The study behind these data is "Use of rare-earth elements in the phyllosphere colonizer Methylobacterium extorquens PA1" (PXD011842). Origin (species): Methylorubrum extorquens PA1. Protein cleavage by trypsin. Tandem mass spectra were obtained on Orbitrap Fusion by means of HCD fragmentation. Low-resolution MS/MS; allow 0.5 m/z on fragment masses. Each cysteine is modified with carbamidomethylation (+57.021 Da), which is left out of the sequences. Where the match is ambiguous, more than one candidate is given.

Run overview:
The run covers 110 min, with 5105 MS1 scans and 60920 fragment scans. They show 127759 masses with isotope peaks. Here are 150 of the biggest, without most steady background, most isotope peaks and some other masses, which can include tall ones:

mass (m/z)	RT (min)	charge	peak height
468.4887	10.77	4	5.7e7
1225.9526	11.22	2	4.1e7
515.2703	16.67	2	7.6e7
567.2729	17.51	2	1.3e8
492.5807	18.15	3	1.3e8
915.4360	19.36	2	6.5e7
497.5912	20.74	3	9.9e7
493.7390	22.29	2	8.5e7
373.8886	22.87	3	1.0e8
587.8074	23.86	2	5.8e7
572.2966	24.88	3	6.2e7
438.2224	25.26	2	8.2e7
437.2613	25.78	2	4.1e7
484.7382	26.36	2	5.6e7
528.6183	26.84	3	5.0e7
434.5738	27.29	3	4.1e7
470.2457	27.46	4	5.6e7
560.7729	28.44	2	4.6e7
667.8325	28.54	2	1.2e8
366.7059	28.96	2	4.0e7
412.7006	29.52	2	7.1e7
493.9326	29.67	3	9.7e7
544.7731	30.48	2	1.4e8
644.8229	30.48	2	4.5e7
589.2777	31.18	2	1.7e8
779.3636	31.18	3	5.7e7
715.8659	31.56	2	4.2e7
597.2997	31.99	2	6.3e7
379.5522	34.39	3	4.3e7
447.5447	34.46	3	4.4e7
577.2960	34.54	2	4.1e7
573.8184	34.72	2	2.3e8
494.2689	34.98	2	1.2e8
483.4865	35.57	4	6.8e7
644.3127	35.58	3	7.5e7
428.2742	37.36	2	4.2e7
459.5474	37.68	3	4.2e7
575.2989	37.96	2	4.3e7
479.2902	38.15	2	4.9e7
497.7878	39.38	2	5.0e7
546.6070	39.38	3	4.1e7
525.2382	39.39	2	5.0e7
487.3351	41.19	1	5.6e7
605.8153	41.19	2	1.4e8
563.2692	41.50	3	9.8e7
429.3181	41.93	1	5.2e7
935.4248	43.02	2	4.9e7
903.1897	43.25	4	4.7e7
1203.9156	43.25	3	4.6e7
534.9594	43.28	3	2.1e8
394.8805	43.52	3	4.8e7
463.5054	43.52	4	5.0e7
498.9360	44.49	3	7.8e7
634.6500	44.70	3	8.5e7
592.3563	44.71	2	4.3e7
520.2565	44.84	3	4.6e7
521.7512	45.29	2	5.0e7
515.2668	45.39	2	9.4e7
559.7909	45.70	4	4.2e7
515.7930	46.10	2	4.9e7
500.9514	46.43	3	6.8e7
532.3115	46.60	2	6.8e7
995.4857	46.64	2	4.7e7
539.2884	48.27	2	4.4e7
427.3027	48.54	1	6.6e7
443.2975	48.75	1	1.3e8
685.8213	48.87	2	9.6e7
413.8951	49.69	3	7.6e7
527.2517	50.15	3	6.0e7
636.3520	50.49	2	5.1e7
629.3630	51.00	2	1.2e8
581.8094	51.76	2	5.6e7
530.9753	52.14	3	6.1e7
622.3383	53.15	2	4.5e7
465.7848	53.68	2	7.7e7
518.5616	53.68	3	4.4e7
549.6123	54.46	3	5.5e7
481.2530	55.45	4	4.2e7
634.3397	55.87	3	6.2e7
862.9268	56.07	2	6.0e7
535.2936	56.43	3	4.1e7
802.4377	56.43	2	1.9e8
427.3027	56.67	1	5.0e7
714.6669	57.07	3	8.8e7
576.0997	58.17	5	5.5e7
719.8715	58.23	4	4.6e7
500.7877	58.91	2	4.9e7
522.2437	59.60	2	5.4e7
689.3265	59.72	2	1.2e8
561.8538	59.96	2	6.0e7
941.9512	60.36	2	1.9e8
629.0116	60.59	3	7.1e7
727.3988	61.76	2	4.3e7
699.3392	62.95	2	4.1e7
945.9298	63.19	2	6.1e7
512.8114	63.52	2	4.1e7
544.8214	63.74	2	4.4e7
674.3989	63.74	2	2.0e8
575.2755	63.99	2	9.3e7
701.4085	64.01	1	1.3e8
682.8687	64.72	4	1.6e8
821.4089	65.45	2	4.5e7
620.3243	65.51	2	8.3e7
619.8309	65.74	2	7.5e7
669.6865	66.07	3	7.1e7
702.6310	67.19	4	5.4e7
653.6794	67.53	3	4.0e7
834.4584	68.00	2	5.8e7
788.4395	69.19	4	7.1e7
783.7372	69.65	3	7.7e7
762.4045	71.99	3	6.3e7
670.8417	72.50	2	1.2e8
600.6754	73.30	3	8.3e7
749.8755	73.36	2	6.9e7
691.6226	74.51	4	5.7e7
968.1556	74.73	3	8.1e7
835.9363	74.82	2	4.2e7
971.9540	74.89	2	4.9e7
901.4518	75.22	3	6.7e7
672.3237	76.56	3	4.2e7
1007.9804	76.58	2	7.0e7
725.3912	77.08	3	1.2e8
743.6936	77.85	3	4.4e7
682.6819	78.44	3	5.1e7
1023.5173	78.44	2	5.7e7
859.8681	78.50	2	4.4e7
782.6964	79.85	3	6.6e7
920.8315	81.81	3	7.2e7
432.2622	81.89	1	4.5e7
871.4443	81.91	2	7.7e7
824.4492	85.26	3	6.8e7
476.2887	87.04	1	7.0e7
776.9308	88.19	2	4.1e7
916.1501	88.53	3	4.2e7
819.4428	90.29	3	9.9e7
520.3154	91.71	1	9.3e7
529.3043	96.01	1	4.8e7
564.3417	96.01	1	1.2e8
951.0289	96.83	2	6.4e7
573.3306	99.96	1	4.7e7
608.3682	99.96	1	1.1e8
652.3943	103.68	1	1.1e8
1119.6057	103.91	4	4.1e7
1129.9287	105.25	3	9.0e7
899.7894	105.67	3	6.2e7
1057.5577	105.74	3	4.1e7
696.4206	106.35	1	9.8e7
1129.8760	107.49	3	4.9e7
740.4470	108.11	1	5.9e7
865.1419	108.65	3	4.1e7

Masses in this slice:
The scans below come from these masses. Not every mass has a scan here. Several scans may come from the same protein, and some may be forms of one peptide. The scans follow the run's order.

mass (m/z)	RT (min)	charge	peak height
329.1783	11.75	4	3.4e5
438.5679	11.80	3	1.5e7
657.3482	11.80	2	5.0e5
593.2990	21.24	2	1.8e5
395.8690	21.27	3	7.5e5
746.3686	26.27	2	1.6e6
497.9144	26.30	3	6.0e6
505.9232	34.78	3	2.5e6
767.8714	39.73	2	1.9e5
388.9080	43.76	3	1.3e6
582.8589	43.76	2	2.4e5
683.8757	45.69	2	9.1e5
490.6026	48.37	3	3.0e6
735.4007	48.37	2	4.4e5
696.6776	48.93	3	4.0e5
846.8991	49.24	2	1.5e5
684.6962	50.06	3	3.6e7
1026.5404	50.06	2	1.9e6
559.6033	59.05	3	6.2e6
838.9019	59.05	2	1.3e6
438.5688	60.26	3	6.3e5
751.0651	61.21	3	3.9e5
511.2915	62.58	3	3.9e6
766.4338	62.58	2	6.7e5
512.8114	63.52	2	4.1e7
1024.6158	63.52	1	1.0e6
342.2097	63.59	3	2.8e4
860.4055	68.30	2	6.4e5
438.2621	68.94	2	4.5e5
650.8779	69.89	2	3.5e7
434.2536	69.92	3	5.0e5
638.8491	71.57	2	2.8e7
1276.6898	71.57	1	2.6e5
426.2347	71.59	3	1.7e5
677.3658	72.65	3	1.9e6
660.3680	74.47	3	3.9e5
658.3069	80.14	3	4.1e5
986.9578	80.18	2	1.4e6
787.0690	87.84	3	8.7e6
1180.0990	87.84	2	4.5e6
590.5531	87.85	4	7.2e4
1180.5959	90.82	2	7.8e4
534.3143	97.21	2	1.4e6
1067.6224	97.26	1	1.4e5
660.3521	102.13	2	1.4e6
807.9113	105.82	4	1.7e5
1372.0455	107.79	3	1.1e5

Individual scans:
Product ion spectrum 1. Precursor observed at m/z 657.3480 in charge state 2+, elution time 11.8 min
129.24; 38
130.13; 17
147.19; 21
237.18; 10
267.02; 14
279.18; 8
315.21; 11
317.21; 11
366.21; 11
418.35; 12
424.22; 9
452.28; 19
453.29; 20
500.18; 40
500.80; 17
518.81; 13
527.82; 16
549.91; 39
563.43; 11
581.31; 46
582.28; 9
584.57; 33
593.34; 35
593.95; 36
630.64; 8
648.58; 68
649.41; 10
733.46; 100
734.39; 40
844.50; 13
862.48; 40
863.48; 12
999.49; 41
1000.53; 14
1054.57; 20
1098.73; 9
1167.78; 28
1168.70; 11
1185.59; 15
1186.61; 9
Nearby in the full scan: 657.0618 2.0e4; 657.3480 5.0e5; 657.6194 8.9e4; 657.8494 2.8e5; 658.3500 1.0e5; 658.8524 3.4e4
Best candidate: KSVHEPMSTGLK
Certainty: very high, 99%
From: ATP synthase subunit alpha (atpA, A9W2R3, Methylorubrum extorquens)
Fragment ions:
* 733.46 = y7+
* 648.58 = parent-H2O++
* 581.31 = b5+
* 999.49 = y9+
* 500.18 = y9++
* 734.39 = y7+ isotope
* 862.48 = y8+
* 549.91 = y10++
* 593.34 = y11++
* 584.57 = b11++ or y11-H2O++
* 147.19 = y1+
* 1054.57 = b10+
* 452.28 = b4+
* 527.82 = b10++
* 1185.59 = y11+
* 1000.53 = y9+ isotope
* 844.50 = y8-H2O+
* 418.35 = y4+
* 863.48 = y8+ isotope
* 563.43 = b5-H2O+
* 315.21 = b3+
* 317.21 = y3+
* 1186.61 = y11+ isotope
* 582.28 = b5+ isotope
* 424.22 = a4+
* 1098.73 = y10+

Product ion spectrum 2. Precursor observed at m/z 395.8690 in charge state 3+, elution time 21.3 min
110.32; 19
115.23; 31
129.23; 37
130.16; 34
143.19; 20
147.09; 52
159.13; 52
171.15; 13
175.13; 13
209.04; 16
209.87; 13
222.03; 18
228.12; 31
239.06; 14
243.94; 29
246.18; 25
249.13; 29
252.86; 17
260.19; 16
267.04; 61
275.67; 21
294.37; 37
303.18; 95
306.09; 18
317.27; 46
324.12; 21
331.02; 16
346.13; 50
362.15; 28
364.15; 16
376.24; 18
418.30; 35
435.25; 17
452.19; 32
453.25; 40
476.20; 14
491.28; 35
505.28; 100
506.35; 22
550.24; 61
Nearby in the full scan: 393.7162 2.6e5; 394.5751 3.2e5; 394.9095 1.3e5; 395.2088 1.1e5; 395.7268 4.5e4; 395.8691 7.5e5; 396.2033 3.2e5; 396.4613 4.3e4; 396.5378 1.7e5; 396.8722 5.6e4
Against scan 1, the neutral mass is about 128.10 Da lighter. The peaks in common include scan 1's y1+, y3+ and y4+. Moved by the same mass: that scan's b4+ to 324.12 (b3+ here), b5+ to 453.25 (b4+ here).
Best candidate: SVHEPMSTGLK
Certainty: very high, 99%
From: ATP synthase subunit alpha (atpA, A9W2R3, Methylorubrum extorquens)
Fragment ions:
* 505.28 = y5+
* 550.24 = b5+ or y10++
* 147.09 = y1+
* 159.13 = a2+
* 317.27 = y3+
* 453.25 = b4+
* 418.30 = y4+
* 506.35 = y5+ isotope
* 275.67 = b5++
* 324.12 = b3+
* 435.25 = b8++ or b4-H2O+
* 260.19 = y2+

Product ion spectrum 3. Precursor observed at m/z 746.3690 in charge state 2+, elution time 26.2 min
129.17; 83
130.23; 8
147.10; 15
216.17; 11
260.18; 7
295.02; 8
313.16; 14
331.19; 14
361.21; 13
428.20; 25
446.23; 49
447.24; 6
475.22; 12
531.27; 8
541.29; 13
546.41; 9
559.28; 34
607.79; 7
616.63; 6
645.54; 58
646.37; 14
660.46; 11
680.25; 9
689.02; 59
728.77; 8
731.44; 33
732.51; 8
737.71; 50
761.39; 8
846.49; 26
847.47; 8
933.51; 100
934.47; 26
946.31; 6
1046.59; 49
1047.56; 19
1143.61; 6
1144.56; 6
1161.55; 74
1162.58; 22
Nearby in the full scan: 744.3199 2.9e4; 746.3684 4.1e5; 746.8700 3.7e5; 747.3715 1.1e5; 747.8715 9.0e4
Best candidate: DSKDLSDANANTLK
Certainty: very high, 99%
From: ATP synthase subunit alpha (atpA, A9W2R3, Methylorubrum extorquens)
Fragment ions:
* 933.51 = y9+
* 129.17 = y1-H2O+
* 1161.55 = y11+
* 689.02 = y13++
* 645.54 = y12++
* 737.71 = parent-H2O++
* 1046.59 = y10+
* 446.23 = b4+
* 559.28 = b5+
* 731.44 = y7+
* 934.47 = y9+ isotope
* 846.49 = y8+
* 428.20 = b4-H2O+
* 1162.58 = y11+ isotope
* 1047.56 = y10+ isotope
* 147.10 = y1+
* 313.16 = b3-H2O+
* 331.19 = b3+
* 646.37 = b6+
* 541.29 = b5-H2O+
* 361.21 = y3+
* 475.22 = y4+
* 660.46 = y6+
* 546.41 = y5+
* 531.27 = a5+
* 847.47 = y8+ isotope
* 761.39 = b7+
* 732.51 = y7+ isotope
* 260.18 = y2+
* 607.79 = b12-H2O++
* 1143.61 = y11-H2O+
* 946.31 = b9+
* 447.24 = b4+ isotope

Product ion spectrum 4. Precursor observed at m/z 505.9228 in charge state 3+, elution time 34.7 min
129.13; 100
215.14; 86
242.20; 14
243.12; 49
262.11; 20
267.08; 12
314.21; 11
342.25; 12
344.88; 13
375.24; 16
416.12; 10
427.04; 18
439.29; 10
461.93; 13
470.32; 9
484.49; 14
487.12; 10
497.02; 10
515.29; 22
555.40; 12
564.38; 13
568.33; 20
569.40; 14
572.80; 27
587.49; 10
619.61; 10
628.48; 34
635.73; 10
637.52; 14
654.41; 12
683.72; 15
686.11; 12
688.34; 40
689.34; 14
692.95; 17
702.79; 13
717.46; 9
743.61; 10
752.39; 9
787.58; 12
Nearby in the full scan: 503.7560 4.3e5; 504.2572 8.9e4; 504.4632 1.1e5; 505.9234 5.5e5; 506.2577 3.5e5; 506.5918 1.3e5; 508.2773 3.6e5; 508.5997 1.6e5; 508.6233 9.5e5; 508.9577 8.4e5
Best candidate: MDASTPLATAERPR
Certainty: very low, 35%
Alternatives: other [moderate, 65%]
From: Phosphate transport system permease protein PstA (pstA, A0AAX3WGJ9, Methylorubrum extorquens), if the peptide is right
Fragment ions:
* 215.14 = y3++
* 628.48 = y5+
* 692.95 = y13++
* 635.73 = y12++

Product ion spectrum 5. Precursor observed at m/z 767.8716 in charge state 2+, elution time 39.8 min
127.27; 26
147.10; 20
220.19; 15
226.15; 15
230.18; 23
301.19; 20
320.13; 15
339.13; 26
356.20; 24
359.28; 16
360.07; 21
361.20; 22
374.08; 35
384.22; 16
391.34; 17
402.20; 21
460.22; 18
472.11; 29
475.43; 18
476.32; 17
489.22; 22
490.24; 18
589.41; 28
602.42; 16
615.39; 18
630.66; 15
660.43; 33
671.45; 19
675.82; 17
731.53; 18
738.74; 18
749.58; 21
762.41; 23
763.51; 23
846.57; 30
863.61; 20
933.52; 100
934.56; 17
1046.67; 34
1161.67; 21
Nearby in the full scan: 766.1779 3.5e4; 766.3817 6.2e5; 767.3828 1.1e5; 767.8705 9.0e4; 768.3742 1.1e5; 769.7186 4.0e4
Relative to scan 3, this peptide measures about 43.01 Da heavier. Shared peaks include scan 3's y3+, y4+, y6+, y7+, y8+, y9+, y10+ and y11+. Moved by the same mass: that scan's b3+ to 374.08, b4+ to 489.22, b5+ to 602.42.
Best candidate: [+43.0058]-DSKDLSDANANTLK
Certainty: high, 90%
From: ATP synthase subunit alpha (atpA, A9W2R3, Methylorubrum extorquens)
Fragment ions:
* 933.52 = y9+
* 374.08 = b3+
* 1046.67 = y10+
* 660.43 = y6+
* 846.57 = y8+
* 472.11 = b4-NH3+
* 356.20 = b3-H2O+
* 361.20 = y3+
* 489.22 = b4+
* 1161.67 = y11+
* 147.10 = y1+
* 671.45 = b6-H2O+
* 731.53 = y7+
* 475.43 = y4+
* 934.56 = y9+ isotope
* 602.42 = b5+

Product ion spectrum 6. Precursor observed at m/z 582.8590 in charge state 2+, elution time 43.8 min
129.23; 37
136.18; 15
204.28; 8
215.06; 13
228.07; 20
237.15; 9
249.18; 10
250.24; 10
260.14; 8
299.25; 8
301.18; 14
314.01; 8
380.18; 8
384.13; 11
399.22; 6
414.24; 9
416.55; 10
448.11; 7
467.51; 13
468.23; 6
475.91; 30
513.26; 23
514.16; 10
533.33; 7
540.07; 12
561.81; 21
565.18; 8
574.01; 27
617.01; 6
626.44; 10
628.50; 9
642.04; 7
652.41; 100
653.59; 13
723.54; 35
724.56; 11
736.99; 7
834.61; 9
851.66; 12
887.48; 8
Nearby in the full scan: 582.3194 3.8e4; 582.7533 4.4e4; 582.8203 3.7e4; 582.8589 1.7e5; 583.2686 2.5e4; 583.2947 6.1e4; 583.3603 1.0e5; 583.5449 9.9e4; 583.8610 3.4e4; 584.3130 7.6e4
Best candidate: VDVKAPGIIPR
Certainty: very high, 99%
From: ATP synthase subunit alpha (atpA, A9W2R3, Methylorubrum extorquens)
Fragment ions:
* 652.41 = y6+
* 723.54 = y7+
* 475.91 = y9++
* 574.01 = parent-H2O++
* 513.26 = b5+
* 215.06 = b2+
* 653.59 = y6+ isotope
* 851.66 = y8+
* 724.56 = y7+ isotope
* 514.16 = b5+ isotope
* 834.61 = y8-NH3+
* 414.24 = a4+
* 533.33 = y10++

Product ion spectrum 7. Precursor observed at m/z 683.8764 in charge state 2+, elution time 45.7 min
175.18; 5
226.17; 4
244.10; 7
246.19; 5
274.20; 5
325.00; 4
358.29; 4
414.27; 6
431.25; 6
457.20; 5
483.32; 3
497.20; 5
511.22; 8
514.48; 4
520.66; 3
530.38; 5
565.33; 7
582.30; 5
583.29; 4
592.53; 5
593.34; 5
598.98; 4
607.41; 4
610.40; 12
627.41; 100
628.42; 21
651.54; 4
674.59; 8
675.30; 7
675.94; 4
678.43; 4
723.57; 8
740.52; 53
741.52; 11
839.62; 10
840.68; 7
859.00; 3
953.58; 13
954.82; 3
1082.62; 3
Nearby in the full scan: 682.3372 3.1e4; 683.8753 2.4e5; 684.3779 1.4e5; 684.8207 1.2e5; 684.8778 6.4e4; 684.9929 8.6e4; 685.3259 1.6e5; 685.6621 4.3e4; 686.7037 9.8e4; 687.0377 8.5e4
Best candidate: IGNENVLPVGAQR
Certainty: very high, 99%
From: Uncharacterized protein (TK0001_1257, A0A1P8QP99, Methylorubrum extorquens)
Fragment ions:
* 627.41 = y6+ or b6+
* 740.52 = y7+
* 953.58 = y9+
* 610.40 = y6-NH3+ or b6-NH3+
* 741.52 = y7+ isotope
* 839.62 = y8+
* 674.59 = parent-H2O++
* 511.22 = b5-NH3+
* 840.68 = y8+ isotope
* 431.25 = y4+
* 530.38 = y5+
* 175.18 = y1+
* 598.98 = y11++
* 1082.62 = y10+

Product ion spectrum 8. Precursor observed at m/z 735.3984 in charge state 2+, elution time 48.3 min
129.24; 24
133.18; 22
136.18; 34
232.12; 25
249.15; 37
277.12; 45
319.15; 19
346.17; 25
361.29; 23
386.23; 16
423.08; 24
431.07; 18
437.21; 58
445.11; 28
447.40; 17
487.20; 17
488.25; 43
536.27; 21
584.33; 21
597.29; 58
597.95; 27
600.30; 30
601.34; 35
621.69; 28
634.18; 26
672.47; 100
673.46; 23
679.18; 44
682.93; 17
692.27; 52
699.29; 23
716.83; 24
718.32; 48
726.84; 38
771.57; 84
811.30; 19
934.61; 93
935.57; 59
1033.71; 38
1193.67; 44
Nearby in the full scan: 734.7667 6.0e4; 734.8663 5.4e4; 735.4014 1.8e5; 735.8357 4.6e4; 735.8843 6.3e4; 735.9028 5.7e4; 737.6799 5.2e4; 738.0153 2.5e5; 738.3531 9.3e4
Best candidate: LYCVYVAIGQKR
Certainty: very high, 99%
From: ATP synthase subunit alpha (atpA, A9W2R3, Methylorubrum extorquens)
Fragment ions:
* 672.47 = y6+
* 934.61 = y8+
* 771.57 = y7+
* 935.57 = y8+ isotope
* 437.21 = b3+
* 597.29 = y10++
* 277.12 = b2+
* 1193.67 = y10+
* 679.18 = y11++
* 488.25 = y4+
* 1033.71 = y9+
* 726.84 = parent-H2O++
* 249.15 = a2+
* 601.34 = y5+
* 136.18 = imm(Y)
* 673.46 = y6+ isotope
* 699.29 = b5+
* 536.27 = b4+
* 584.33 = y5-NH3+
* 431.07 = y3+
* 386.23 = y7++

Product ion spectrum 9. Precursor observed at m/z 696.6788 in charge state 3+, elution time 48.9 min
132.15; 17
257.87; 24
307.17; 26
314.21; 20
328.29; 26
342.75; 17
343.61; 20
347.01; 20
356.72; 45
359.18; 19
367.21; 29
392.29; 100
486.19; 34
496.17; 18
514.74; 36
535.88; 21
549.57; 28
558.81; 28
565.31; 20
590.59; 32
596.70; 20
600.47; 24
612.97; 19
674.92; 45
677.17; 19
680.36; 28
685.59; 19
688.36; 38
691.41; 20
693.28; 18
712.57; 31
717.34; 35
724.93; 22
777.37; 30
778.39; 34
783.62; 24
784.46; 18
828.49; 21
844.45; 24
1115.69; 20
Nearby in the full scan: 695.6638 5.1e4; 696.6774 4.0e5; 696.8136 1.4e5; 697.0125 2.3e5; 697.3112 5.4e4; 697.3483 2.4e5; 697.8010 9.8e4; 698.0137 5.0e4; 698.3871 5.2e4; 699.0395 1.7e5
Best candidate: HGHPIAVAMGGSTPAPETSGTL
Certainty: high, 90%
From: 1-acyl-sn-glycerol-3-phosphate acyltransferase (BK022_10400, A0A1S1P637, Methylorubrum extorquens)
Fragment ions:
* 392.29 = b8++
* 356.72 = b7++
* 514.74 = b11++
* 486.19 = b10++
* 712.57 = b7+
* 307.17 = b6++
* 783.62 = b8+
* 314.21 = b3-H2O+
* 1115.69 = b12+
* 359.18 = y4-H2O+
* 693.28 = b15++
* 132.15 = y1+

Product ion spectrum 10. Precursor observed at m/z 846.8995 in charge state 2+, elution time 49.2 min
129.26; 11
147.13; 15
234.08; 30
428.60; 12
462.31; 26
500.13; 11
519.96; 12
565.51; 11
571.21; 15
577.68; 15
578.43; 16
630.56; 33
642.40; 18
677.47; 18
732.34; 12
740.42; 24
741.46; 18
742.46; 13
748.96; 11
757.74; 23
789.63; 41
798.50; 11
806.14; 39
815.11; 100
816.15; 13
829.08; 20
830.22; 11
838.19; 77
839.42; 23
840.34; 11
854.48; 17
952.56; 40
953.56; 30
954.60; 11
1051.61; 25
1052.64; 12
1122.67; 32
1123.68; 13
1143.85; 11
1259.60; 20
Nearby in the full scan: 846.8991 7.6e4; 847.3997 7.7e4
Best candidate: DNGM[+15.9949]HAVIVYDDLSK
Certainty: very high, 99%
From: ATP synthase subunit alpha (atpA, A9W2R3, Methylorubrum extorquens)
Fragment ions:
* 838.19 = parent-H2O++
* 789.63 = y14++
* 952.56 = y8+
* 630.56 = y11++
* 1122.67 = y10+
* 234.08 = y2+
* 462.31 = y4+
* 1051.61 = y9+
* 740.42 = y6+
* 1259.60 = y11+
* 642.40 = b6+
* 854.48 = b8+
* 147.13 = y1+
* 571.21 = b5+
* 1123.68 = y10+ isotope
* 1052.64 = y9+ isotope
* 732.34 = y13++

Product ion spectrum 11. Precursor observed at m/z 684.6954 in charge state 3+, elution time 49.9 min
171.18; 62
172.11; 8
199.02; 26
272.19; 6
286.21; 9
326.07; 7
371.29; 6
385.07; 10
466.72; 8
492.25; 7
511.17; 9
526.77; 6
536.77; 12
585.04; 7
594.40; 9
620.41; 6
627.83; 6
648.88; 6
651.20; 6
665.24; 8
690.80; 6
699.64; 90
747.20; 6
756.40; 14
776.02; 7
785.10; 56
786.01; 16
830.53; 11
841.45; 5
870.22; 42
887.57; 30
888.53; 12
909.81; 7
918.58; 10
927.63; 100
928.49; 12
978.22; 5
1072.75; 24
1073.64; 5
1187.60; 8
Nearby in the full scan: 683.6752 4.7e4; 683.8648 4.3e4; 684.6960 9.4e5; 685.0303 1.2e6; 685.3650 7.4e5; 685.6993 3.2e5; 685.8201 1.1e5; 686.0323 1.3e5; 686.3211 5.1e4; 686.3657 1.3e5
Best candidate: VVDGLGNPIDGKGPIQSTER
Certainty: very high, 99%
From: ATP synthase subunit alpha (atpA, A9W2R3, Methylorubrum extorquens)
Fragment ions:
* 927.63 = y18++
* 699.64 = y13++
* 171.18 = a2+
* 785.10 = y15++
* 870.22 = y17++
* 887.57 = y8+
* 199.02 = b2+
* 1072.75 = y10+
* 756.40 = y14++
* 536.77 = y10++
* 888.53 = y8+ isotope
* 830.53 = y7+
* 918.58 = y18-H2O++
* 286.21 = a3+ or y2-H2O+
* 594.40 = y11++
* 466.72 = y13+++
* 1187.60 = y11+
* 492.25 = y4+
* 776.02 = y15-H2O++
* 620.41 = y5+
* 651.20 = y12++
* 371.29 = b4+
* 1073.64 = y10+ isotope
* 841.45 = y16++

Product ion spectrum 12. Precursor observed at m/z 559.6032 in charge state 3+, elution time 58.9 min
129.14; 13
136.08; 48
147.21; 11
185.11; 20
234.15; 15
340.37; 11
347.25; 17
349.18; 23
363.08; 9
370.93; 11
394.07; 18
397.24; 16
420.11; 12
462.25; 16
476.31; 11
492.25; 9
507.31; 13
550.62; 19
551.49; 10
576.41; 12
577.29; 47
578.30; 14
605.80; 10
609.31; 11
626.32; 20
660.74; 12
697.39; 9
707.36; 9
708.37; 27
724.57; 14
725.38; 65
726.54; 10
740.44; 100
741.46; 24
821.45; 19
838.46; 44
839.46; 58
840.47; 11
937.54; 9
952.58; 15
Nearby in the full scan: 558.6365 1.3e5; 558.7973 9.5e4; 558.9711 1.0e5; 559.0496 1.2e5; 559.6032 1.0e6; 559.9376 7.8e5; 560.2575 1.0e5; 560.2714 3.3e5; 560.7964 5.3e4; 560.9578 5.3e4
Compared with scan 10, this peptide measures about 16.00 Da lighter. Recurring here: that scan's y1+, y2+, y4+, y6+ and y8+. Shifted by that mass, divided by the ion's charge: scan 10's b6+ to 626.32, b8+ to 838.46, y13++ to 724.57.
Best candidate: DNGMHAVIVYDDLSK
Certainty: very high, 99%
From: ATP synthase subunit alpha (atpA, A9W2R3, Methylorubrum extorquens)
Fragment ions:
* 740.44 = y6+
* 725.38 = b7+
* 839.46 = y7+
* 136.08 = imm(Y)
* 577.29 = y5+
* 838.46 = b8+
* 708.37 = b7-NH3+
* 741.46 = y6+ isotope
* 626.32 = b6+
* 821.45 = y7-H2O+ or b8-NH3+
* 347.25 = y3+
* 462.25 = y4+
* 952.58 = y8+
* 234.15 = y2+
* 724.57 = y13++
* 578.30 = y5+ isotope
* 129.14 = y1-H2O+
* 420.11 = y7++ or b8++
* 840.47 = y7+ isotope
* 609.31 = b6-NH3+
* 147.21 = y1+
* 370.93 = y6++
* 726.54 = b7+ isotope
* 707.36 = b7-H2O+
* 363.08 = b7++
* 937.54 = b9+

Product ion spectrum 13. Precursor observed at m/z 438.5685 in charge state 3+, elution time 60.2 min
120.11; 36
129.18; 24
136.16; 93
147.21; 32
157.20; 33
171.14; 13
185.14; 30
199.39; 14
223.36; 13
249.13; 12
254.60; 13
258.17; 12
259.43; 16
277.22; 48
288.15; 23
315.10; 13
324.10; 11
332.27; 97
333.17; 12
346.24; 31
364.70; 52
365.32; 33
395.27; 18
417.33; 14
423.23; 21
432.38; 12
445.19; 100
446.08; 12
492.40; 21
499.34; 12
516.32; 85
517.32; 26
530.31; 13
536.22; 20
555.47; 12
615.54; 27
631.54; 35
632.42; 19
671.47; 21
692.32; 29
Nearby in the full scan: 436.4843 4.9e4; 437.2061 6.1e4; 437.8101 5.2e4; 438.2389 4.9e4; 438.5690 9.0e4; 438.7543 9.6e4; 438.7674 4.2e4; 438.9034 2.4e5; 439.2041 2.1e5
Against scan 8, the neutral mass is about 156.10 Da lighter. Shared peaks include scan 8's b2+ and b4+. Shifted by that mass: that scan's y4+ to 332.27 (y3+ here), y5+ to 445.19 (y4+ here), y6+ to 516.32 (y5+ here), y7+ to 615.54 (y6+ here).
Best candidate: LYCVYVAIGQK
Certainty: very high, 99%
From: ATP synthase subunit alpha (atpA, A9W2R3, Methylorubrum extorquens)
Fragment ions:
* 445.19 = y4+
* 332.27 = y3+
* 136.16 = imm(Y)
* 516.32 = y5+
* 277.22 = b2+
* 147.21 = y1+
* 615.54 = y6+
* 517.32 = y5+ isotope
* 129.18 = y1-H2O+
* 536.22 = b4+
* 223.36 = y4++
* 446.08 = y4+ isotope
* 499.34 = y5-NH3+
* 249.13 = a2+
* 258.17 = y2-NH3+

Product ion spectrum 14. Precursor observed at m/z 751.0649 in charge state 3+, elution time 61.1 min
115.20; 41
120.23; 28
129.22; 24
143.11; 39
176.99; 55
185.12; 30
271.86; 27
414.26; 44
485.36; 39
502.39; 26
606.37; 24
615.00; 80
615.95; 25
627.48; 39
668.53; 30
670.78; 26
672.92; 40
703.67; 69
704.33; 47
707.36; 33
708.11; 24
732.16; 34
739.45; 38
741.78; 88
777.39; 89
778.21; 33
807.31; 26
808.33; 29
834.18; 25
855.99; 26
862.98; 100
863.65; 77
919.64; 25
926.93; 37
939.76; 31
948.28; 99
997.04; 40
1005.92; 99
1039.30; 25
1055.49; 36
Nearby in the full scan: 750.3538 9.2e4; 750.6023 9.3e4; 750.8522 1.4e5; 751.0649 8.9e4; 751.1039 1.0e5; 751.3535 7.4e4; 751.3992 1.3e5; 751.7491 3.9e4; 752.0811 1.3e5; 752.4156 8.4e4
Best candidate: [+43.0058]-VVDGLGNPIDGKGPIQSTERR
Certainty: low, 40%
Alternatives: other [low, 60%]
From: ATP synthase subunit alpha (atpA, A9W2R3, Methylorubrum extorquens), if the peptide is right
Fragment ions:
* 862.98 = y16++
* 1005.92 = y19++
* 948.28 = y18++
* 777.39 = y14++
* 615.00 = y11++
* 414.26 = b4+
* 115.20 = a1+
* 143.11 = b1+
* 1055.49 = y20++
* 670.78 = y19+++
* 919.64 = y17++
* 834.18 = y15++
* 1039.30 = b20++

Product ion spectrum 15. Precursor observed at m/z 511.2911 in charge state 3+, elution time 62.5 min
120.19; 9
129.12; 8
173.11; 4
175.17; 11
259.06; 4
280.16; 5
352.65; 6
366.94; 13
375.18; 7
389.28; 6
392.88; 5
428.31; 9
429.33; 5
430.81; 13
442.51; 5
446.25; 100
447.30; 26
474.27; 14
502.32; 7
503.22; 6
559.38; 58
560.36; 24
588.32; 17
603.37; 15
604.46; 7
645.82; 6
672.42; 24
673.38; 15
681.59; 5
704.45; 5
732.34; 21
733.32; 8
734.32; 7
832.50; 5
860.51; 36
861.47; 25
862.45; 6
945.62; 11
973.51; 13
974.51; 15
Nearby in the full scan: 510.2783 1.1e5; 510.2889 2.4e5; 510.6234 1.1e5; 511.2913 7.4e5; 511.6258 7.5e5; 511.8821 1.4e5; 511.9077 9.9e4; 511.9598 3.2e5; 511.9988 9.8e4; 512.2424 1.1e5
Best candidate: VRAFEEQLLGTLR
Certainty: very high, 99%
From: ATP synthase subunit alpha (atpA, A9W2R3, Methylorubrum extorquens)
Fragment ions:
* 446.25 = y4+
* 559.38 = y5+
* 860.51 = b7+
* 447.30 = y4+ isotope
* 861.47 = b7+ isotope
* 560.36 = y5+ isotope
* 672.42 = y6+
* 732.34 = b6+
* 603.37 = b5+ or y10++
* 474.27 = b4+
* 430.81 = b7++
* 973.51 = b8+
* 366.94 = b6++
* 175.17 = y1+
* 120.19 = imm(F)
* 428.31 = y4-H2O+
* 733.32 = b6+ isotope
* 389.28 = y3+
* 280.16 = y5++

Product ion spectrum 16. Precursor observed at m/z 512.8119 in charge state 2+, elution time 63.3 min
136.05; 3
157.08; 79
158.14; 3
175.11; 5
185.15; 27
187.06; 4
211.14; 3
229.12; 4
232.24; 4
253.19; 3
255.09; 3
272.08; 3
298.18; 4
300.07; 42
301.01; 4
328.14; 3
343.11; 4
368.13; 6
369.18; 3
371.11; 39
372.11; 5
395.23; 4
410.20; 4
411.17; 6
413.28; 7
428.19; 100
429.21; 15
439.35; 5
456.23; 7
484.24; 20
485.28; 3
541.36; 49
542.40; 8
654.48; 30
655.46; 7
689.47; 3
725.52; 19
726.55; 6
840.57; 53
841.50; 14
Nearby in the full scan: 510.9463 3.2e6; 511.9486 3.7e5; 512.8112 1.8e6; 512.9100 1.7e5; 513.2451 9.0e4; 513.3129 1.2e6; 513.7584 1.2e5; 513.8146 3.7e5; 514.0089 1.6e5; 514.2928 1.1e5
Best candidate: AIDALIPVGR
Certainty: very high, 99%
From: ATP synthase subunit alpha (atpA, A9W2R3, Methylorubrum extorquens)
Fragment ions:
* 428.19 = y4+
* 157.08 = a2+ or y1-H2O+
* 840.57 = y8+
* 541.36 = y5+
* 300.07 = b3+
* 371.11 = b4+
* 654.48 = y6+
* 185.15 = b2+
* 484.24 = b5+
* 725.52 = y7+
* 429.21 = y4+ isotope
* 841.50 = y8+ isotope
* 542.40 = y5+ isotope
* 655.46 = y6+ isotope
* 411.17 = y4-NH3+
* 726.55 = y7+ isotope
* 175.11 = y1+
* 372.11 = b4+ isotope
* 343.11 = a4+
* 232.24 = y2+
* 410.20 = y4-H2O+
* 272.08 = a3+
* 485.28 = b5+ isotope

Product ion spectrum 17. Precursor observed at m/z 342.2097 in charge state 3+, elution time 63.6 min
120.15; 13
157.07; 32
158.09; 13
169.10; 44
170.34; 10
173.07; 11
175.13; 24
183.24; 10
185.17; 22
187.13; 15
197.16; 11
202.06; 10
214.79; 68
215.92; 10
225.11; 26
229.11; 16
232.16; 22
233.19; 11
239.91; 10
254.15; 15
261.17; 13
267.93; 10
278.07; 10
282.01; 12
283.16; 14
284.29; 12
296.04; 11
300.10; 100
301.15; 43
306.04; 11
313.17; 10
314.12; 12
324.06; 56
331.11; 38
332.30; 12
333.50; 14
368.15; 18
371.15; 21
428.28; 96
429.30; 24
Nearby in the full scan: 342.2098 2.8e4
Same neutral mass as scan 16, in a different charge state and at about the same time. Recurring here: that scan's b2+, b3+, b4+, y1+, y2+ and y4+.
Best candidate: AIDALIPVGR
Certainty: very high, 99%
From: ATP synthase subunit alpha (atpA, A9W2R3, Methylorubrum extorquens)
Fragment ions:
* 300.10 = b3+
* 428.28 = y4+
* 214.79 = y4++
* 331.11 = y3+
* 157.07 = y1-H2O+ or a2+
* 175.13 = y1+
* 429.30 = y4+ isotope
* 185.17 = b2+
* 232.16 = y2+
* 371.15 = b4+
* 313.17 = y3-H2O+

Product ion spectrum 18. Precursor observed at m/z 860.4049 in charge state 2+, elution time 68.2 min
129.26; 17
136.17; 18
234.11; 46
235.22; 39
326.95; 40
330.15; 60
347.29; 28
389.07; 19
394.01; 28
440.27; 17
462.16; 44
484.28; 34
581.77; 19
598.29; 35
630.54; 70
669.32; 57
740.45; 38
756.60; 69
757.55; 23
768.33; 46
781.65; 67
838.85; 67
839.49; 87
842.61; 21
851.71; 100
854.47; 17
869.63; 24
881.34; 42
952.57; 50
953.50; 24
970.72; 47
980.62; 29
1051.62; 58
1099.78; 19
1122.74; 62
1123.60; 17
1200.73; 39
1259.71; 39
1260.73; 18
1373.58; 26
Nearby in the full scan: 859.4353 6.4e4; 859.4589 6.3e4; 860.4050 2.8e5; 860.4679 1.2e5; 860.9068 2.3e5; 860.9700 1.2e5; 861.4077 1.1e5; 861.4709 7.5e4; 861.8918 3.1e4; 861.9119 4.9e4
Relative to scan 12, the neutral mass is about 43.01 Da heavier. The peaks in common include scan 12's y2+, y3+, y4+, y6+, y7+ and y8+. Shifted by that mass: that scan's b6+ to 669.32, b7+ to 768.33, b8+ to 881.34, b9+ to 980.62.
Best candidate: [+43.0058]-DNGMHAVIVYDDLSK
Certainty: high, 85%
Alternatives: other [very low, 15%]
From: ATP synthase subunit alpha (atpA, A9W2R3, Methylorubrum extorquens)
Fragment ions:
* 851.71 = parent-H2O++
* 839.49 = y7+
* 630.54 = y11++
* 781.65 = y14++
* 1122.74 = y10+
* 330.15 = b3+
* 1051.62 = y9+
* 669.32 = b6+
* 952.57 = y8+
* 234.11 = y2+
* 768.33 = b7+
* 462.16 = y4+
* 881.34 = b8+
* 1259.71 = y11+
* 740.45 = y6+
* 598.29 = b5+
* 980.62 = b9+
* 347.29 = y3+
* 1373.58 = b12+
* 953.50 = y8+ isotope
* 1260.73 = y11+ isotope
* 136.17 = imm(Y)
* 1123.60 = y10+ isotope
* 129.26 = y1-H2O+

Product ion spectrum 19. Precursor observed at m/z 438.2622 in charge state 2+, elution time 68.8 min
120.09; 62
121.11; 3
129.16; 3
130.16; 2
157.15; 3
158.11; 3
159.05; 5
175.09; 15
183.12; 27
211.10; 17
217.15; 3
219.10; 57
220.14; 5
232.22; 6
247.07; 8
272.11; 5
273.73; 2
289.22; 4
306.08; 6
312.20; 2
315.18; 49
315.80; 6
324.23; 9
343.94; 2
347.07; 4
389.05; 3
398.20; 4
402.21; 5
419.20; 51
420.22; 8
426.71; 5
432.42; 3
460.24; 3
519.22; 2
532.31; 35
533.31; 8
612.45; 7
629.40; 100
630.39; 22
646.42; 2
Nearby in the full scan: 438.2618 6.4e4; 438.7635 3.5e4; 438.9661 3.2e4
Best candidate: VFPLLMR
Certainty: very high, 99%
From: DUF1186 domain-containing protein (KEC54_09360, A0AAX3WJG3, Methylorubrum extorquens)
Fragment ions:
* 629.40 = y5+
* 120.09 = imm(F)
* 219.10 = a2+
* 419.20 = y3+
* 315.18 = y5++
* 532.31 = y4+
* 630.39 = y5+ isotope
* 175.09 = y1+
* 247.07 = b2+
* 420.22 = y3+ isotope
* 533.31 = y4+ isotope
* 306.08 = y2+
* 402.21 = y3-NH3+
* 157.15 = y1-H2O+

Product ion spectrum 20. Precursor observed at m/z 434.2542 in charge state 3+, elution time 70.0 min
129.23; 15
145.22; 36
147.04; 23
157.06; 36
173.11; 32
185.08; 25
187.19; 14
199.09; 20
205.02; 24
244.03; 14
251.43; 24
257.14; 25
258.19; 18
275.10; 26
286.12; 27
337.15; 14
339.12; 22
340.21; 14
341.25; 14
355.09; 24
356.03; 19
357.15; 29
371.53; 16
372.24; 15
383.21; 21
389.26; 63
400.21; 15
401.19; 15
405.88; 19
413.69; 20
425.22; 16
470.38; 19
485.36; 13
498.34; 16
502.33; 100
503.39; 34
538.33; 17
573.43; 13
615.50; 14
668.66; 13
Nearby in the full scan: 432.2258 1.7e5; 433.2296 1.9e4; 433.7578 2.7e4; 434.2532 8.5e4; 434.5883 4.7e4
Best candidate: TAIALDTILNQK
Certainty: very high, 99%
From: ATP synthase subunit alpha (atpA, A9W2R3, Methylorubrum extorquens)
Fragment ions:
* 502.33 = y4+
* 389.26 = y3+
* 145.22 = a2+
* 503.39 = y4+ isotope
* 173.11 = b2+
* 357.15 = b4+
* 286.12 = b3+
* 275.10 = y2+
* 257.14 = y2-H2O+
* 147.04 = y1+
* 339.12 = b4-H2O+
* 470.38 = b5+
* 400.21 = b8++
* 615.50 = y5+

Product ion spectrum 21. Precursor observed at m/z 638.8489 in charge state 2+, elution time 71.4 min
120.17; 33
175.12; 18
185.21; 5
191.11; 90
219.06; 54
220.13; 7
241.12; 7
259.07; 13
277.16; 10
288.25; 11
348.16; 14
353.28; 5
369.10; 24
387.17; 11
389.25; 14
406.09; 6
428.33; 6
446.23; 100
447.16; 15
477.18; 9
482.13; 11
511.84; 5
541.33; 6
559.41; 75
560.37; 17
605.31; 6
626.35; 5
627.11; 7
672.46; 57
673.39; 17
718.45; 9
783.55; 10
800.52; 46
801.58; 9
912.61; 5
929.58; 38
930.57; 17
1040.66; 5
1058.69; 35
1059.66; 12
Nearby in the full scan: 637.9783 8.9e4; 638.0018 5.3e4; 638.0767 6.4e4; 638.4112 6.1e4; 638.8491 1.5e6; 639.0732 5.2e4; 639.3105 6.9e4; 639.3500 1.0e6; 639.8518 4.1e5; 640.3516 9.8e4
Relative to scan 15, this peptide measures about 255.17 Da lighter. Recurring here: that scan's y1+, y3+, y4+, y5+ and y6+. Moved by the same mass: scan 15's b4+ to 219.06 (b2+ here), b6+ to 477.18 (b4+ here), b7+ to 605.31 (b5+ here), b8+ to 718.45 (b6+ here).
Best candidate: AFEEQLLGTLR
Certainty: very high, 99%
From: ATP synthase subunit alpha (atpA, A9W2R3, Methylorubrum extorquens)
Fragment ions:
* 446.23 = y4+
* 191.11 = a2+
* 559.41 = y5+
* 672.46 = y6+
* 219.06 = b2+
* 800.52 = y7+
* 929.58 = y8+
* 1058.69 = y9+
* 120.17 = imm(F)
* 175.12 = y1+
* 930.57 = y8+ isotope
* 673.39 = y6+ isotope
* 560.37 = y5+ isotope
* 447.16 = y4+ isotope
* 348.16 = b3+
* 389.25 = y3+
* 1059.66 = y9+ isotope
* 288.25 = y2+
* 783.55 = y7-NH3+
* 801.58 = y7+ isotope
* 718.45 = b6+
* 477.18 = b4+
* 541.33 = y5-H2O+
* 428.33 = y4-H2O+
* 605.31 = b5+
* 1040.66 = y9-H2O+
* 912.61 = y8-NH3+

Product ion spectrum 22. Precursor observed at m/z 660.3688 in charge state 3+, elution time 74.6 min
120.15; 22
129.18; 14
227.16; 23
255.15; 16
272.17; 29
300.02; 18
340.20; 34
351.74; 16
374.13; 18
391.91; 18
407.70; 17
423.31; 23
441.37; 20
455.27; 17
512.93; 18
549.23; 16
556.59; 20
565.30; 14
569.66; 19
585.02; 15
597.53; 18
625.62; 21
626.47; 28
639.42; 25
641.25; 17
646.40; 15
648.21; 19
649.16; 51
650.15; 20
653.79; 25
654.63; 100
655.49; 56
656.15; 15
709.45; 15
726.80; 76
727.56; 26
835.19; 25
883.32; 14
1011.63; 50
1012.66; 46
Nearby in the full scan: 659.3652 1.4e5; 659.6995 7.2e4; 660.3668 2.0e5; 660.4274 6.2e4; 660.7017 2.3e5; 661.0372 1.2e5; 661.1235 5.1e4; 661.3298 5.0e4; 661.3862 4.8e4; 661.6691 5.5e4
Best candidate: unidentified

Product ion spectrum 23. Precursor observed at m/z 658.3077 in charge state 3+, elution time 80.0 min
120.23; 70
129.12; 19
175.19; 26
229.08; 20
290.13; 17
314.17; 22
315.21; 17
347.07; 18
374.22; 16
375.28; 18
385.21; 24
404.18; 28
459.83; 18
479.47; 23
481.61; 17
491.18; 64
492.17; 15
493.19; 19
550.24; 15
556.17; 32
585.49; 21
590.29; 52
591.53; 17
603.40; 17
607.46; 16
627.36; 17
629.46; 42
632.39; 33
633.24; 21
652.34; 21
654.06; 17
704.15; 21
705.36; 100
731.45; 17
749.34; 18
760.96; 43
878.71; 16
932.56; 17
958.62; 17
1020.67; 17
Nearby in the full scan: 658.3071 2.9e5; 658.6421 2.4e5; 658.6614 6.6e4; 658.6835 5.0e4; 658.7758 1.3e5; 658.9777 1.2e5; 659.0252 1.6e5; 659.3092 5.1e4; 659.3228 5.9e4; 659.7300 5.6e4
Best candidate: EMAAFAQFGSDLDVSTQR
Certainty: high, 90%
From: ATP synthase subunit alpha (atpA, A9W2R3, Methylorubrum extorquens)
Fragment ions:
* 705.36 = y6+
* 120.23 = imm(F)
* 491.18 = y4+
* 590.29 = y5+
* 404.18 = y3+
* 175.19 = y1+
* 385.21 = b4-H2O+
* 314.17 = b3-H2O+
* 652.34 = parent-H2O+++
* 749.34 = b7+
* 550.24 = b5+
* 492.17 = y4+ isotope

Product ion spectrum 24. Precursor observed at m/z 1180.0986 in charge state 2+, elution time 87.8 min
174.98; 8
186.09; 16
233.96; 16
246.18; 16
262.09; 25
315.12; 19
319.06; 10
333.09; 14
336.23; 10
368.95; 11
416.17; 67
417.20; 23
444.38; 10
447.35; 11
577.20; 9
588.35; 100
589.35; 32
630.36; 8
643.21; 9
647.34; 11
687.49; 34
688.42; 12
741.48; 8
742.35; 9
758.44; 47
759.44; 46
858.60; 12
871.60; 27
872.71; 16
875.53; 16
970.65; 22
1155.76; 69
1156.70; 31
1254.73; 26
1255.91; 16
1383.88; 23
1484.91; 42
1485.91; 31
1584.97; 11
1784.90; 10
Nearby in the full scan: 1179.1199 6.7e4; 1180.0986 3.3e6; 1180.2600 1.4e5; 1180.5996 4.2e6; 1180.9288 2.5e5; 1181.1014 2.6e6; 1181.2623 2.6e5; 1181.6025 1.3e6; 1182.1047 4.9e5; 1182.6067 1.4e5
Best candidate: NFGQEAEVTEVGQVLAVGDGIAR
Certainty: very high, 99%
From: ATP synthase subunit alpha (atpA, A9W2R3, Methylorubrum extorquens)
Fragment ions:
* 588.35 = y6+
* 1155.76 = y12+
* 416.17 = y4+
* 758.44 = y8+
* 1484.91 = y15+
* 687.49 = y7+
* 589.35 = y6+ isotope
* 1485.91 = y15+ isotope
* 1156.70 = y12+ isotope
* 871.60 = y9+
* 1254.73 = y13+
* 262.09 = b2+
* 1383.88 = y14+
* 417.20 = y4+ isotope
* 970.65 = y10+
* 1255.91 = y13+ isotope
* 875.53 = b8+
* 872.71 = y9+ isotope
* 246.18 = y2+
* 688.42 = y7+ isotope
* 647.34 = b6+
* 447.35 = b4+
* 1584.97 = b15-NH3+
* 319.06 = b3+
* 741.48 = y8-NH3+
* 630.36 = b6-NH3+

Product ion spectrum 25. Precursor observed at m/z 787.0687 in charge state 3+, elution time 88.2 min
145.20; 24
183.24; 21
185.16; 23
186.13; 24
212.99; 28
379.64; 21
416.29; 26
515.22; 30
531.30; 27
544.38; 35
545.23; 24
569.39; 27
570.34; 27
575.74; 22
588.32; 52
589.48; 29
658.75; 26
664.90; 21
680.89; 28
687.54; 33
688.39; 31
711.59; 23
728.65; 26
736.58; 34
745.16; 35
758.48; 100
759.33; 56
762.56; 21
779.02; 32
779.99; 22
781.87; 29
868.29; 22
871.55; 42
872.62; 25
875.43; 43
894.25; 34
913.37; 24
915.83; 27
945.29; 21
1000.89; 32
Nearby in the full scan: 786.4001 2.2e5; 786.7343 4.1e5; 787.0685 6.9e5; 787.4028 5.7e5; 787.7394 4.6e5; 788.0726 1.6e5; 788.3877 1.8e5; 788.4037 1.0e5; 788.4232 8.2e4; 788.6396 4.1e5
The same neutral mass as scan 24, in a different charge state and at about the same time. Shared peaks include that scan's b8+, y4+, y6+, y7+, y8+ and y9+.
Best candidate: NFGQEAEVTEVGQVLAVGDGIAR
Certainty: high, 90%
From: ATP synthase subunit alpha (atpA, A9W2R3, Methylorubrum extorquens)
Fragment ions:
* 758.48 = y8+
* 759.33 = y8+ isotope
* 588.32 = y6+
* 875.43 = b8+
* 871.55 = y9+
* 745.16 = b14++
* 687.54 = y7+
* 1000.89 = b20++
* 531.30 = y5+
* 569.39 = y12-H2O++
* 416.29 = y4+
* 872.62 = y9+ isotope

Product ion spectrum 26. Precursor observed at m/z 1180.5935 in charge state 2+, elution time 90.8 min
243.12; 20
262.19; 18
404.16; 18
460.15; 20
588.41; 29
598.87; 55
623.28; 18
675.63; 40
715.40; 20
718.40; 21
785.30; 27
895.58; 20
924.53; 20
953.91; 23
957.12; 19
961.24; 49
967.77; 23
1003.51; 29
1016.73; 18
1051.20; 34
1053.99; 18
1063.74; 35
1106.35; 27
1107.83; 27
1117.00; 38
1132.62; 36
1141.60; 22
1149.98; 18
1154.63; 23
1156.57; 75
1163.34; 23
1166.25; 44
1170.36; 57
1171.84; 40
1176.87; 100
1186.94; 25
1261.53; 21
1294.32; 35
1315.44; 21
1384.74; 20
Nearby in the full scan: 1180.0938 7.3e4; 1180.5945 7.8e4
Best candidate: unknown

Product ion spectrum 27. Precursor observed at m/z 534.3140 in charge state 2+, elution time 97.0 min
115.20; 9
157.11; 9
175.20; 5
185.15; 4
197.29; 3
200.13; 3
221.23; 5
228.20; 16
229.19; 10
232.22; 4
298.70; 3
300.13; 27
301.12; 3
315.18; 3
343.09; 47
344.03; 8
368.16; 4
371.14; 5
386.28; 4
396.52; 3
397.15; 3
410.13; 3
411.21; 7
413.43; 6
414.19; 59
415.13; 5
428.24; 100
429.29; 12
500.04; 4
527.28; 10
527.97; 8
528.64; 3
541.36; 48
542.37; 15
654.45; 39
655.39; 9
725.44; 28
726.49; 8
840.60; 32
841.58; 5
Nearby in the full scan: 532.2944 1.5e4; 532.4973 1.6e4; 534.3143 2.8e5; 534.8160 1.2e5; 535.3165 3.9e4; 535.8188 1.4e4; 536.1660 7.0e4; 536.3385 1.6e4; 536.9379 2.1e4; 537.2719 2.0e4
Relative to scan 16, the neutral mass is about 43.00 Da heavier. The peaks in common include scan 16's y1+, y2+, y4+, y5+, y6+, y7+ and y8+. Moved by the same mass: scan 16's b2+ to 228.20, b3+ to 343.09, b4+ to 414.19, b5+ to 527.28.
Best candidate: [+43.0058]-AIDALIPVGR
Certainty: high, 90%
From: ATP synthase subunit alpha (atpA, A9W2R3, Methylorubrum extorquens)
Fragment ions:
* 428.24 = y4+
* 414.19 = b4+
* 541.36 = y5+
* 343.09 = b3+
* 654.45 = y6+
* 840.60 = y8+
* 725.44 = y7+
* 228.20 = b2+
* 542.37 = y5+ isotope
* 429.29 = y4+ isotope
* 527.28 = b5+
* 157.11 = y1-H2O+
* 655.39 = y6+ isotope
* 115.20 = b1+
* 726.49 = y7+ isotope
* 411.21 = y4-NH3+
* 175.20 = y1+
* 415.13 = b4+ isotope
* 841.58 = y8+ isotope
* 232.22 = y2+
* 386.28 = a4+
* 315.18 = a3+
* 397.15 = b4-NH3+
* 200.13 = a2+

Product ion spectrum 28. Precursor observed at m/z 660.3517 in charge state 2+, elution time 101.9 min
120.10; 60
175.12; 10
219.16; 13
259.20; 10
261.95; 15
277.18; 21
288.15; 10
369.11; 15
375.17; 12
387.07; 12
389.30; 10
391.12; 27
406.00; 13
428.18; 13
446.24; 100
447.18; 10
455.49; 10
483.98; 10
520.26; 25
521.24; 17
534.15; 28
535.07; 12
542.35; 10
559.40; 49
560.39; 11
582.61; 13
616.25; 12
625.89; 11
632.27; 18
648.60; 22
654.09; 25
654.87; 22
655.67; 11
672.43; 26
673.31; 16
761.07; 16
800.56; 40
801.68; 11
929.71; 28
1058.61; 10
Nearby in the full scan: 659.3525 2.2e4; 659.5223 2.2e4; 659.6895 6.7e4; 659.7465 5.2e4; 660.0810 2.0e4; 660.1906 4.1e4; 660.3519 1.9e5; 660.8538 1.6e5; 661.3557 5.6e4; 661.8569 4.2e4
Against scan 21, the neutral mass is about 43.01 Da heavier. Shared peaks include scan 21's y2+, y3+, y4+, y5+, y6+, y7+, y8+ and y9+. Moved by the same mass: scan 21's b2+ to 261.95, b3+ to 391.12, b4+ to 520.26.
Best candidate: [+43.0058]-AFEEQLLGTLR
Certainty: high, 90%
From: ATP synthase subunit alpha (atpA, A9W2R3, Methylorubrum extorquens)
Fragment ions:
* 446.24 = y4+
* 120.10 = imm(F)
* 559.40 = y5+
* 800.56 = y7+
* 929.71 = y8+
* 391.12 = b3+
* 672.43 = y6+
* 520.26 = b4+
* 261.95 = b2+
* 428.18 = y4-H2O+
* 560.39 = y5+ isotope
* 801.68 = y7+ isotope
* 447.18 = y4+ isotope
* 1058.61 = y9+
* 175.12 = y1+
* 542.35 = y5-NH3+
* 288.15 = y2+
* 389.30 = y3+

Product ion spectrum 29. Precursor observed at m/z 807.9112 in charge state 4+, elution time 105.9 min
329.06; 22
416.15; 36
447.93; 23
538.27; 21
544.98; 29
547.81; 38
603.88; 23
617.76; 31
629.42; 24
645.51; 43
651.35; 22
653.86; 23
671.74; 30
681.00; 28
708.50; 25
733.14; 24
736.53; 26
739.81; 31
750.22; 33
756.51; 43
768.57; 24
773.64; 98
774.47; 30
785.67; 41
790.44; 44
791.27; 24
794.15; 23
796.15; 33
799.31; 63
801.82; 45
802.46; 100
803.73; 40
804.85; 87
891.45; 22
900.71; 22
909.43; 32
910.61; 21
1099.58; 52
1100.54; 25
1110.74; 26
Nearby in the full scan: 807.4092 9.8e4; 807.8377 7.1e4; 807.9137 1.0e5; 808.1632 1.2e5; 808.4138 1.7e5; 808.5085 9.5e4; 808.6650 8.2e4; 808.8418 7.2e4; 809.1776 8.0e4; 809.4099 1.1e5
Best candidate: unknown

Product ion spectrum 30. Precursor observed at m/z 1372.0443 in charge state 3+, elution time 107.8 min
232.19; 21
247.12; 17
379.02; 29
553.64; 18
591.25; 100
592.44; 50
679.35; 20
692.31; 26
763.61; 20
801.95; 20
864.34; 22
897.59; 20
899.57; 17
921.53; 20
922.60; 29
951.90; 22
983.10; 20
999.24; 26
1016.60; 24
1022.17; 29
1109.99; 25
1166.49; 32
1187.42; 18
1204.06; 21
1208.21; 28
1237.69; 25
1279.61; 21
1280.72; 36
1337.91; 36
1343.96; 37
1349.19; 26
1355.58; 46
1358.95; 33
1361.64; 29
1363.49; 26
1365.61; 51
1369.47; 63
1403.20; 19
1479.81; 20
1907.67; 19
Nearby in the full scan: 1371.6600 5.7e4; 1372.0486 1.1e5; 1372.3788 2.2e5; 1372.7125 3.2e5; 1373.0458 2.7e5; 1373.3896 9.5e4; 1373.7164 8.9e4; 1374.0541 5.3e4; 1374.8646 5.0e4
Best candidate: LATPTTDEARLPAVLANTAGFVYYVSITGVTGTATPDFGR
Certainty: high, 90%
From: Tryptophan synthase alpha chain (trpA, A9VWE9, Methylorubrum extorquens)
Fragment ions:
* 591.25 = y5+
* 592.44 = y5+ isotope
* 1337.91 = b13+
* 1022.17 = y10+
* 1361.64 = b26++
* 379.02 = y3+
* 692.31 = y6+
* 864.34 = y8+
* 232.19 = y2+
* 1279.61 = y13+
* 921.53 = y9+
* 1479.81 = y15+
* 763.61 = y7+
* 1187.42 = b23++

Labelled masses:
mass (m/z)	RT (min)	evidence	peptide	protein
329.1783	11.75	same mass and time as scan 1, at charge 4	KSVHEPMSTGLK	atpA
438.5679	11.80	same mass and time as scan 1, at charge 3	KSVHEPMSTGLK	atpA
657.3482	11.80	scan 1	KSVHEPMSTGLK	atpA
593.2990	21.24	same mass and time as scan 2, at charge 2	SVHEPMSTGLK	atpA
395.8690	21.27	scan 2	SVHEPMSTGLK	atpA
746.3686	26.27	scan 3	DSKDLSDANANTLK	atpA
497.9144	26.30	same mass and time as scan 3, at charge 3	DSKDLSDANANTLK	atpA
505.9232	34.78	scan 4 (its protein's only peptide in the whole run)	MDASTPLATAERPR (only a guess)	pstA, if the peptide is right (rests on one peptide)
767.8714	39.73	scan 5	[+43.0058]-DSKDLSDANANTLK	atpA
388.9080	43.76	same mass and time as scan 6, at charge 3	VDVKAPGIIPR	atpA
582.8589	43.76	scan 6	VDVKAPGIIPR	atpA
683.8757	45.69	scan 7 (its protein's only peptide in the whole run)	IGNENVLPVGAQR	Uncharacterized protein (A0A1P8QP99) (rests on one peptide)
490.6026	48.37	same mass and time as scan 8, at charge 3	LYCVYVAIGQKR	atpA
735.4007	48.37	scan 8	LYCVYVAIGQKR	atpA
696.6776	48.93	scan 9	HGHPIAVAMGGSTPAPETSGTL	1-acyl-sn-glycerol-3-phosphate acyltransferase (A0A1S1P637)
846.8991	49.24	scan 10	DNGM[+15.9949]HAVIVYDDLSK	atpA
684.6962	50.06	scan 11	VVDGLGNPIDGKGPIQSTER	atpA
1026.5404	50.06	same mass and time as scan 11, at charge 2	VVDGLGNPIDGKGPIQSTER	atpA
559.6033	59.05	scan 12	DNGMHAVIVYDDLSK	atpA
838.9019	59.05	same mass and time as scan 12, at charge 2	DNGMHAVIVYDDLSK	atpA
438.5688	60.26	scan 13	LYCVYVAIGQK	atpA
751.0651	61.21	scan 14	[+43.0058]-VVDGLGNPIDGKGPIQSTERR (only a guess)	atpA, if the peptide is right
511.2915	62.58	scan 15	VRAFEEQLLGTLR	atpA
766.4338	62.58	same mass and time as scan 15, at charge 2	VRAFEEQLLGTLR	atpA
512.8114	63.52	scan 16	AIDALIPVGR	atpA
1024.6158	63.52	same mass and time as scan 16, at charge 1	AIDALIPVGR	atpA
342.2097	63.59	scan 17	AIDALIPVGR	atpA
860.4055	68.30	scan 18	[+43.0058]-DNGMHAVIVYDDLSK	atpA
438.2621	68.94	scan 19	VFPLLMR	DUF1186 domain-containing protein (A0AAX3WJG3)
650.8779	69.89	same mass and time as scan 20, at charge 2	TAIALDTILNQK	atpA
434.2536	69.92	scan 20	TAIALDTILNQK	atpA
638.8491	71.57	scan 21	AFEEQLLGTLR	atpA
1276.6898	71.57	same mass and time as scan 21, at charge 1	AFEEQLLGTLR	atpA
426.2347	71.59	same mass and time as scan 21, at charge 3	AFEEQLLGTLR	atpA
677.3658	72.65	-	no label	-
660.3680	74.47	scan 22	no label	-
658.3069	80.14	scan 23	EMAAFAQFGSDLDVSTQR	atpA
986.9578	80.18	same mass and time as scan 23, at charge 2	EMAAFAQFGSDLDVSTQR	atpA
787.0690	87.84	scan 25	NFGQEAEVTEVGQVLAVGDGIAR	atpA
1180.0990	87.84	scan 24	NFGQEAEVTEVGQVLAVGDGIAR	atpA
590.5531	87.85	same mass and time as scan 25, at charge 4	NFGQEAEVTEVGQVLAVGDGIAR	atpA
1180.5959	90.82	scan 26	no label	-
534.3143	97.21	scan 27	[+43.0058]-AIDALIPVGR	atpA
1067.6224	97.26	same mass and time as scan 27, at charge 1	[+43.0058]-AIDALIPVGR	atpA
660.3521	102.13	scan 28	[+43.0058]-AFEEQLLGTLR	atpA
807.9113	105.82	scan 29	no label	-
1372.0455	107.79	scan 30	LATPTTDEARLPAVLANTAGFVYYVSITGVTGTATPDFGR	trpA

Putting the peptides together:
- Scans 1, 2, 3, 5, 6, 8, 10, 11, 12, 13, 15, 16, 17, 18, 20, 21, 23, 24, 25, 27 and 28: 14 peptides of ATP synthase subunit alpha (atpA, A9W2R3, Methylorubrum extorquens). These scans cover residues 18-40, 107-126, 129-161, 176-187, 199-210, 259-273, 399-416, 461-473 and 485-498 of its 509 residues. Scan 14 may belong here too.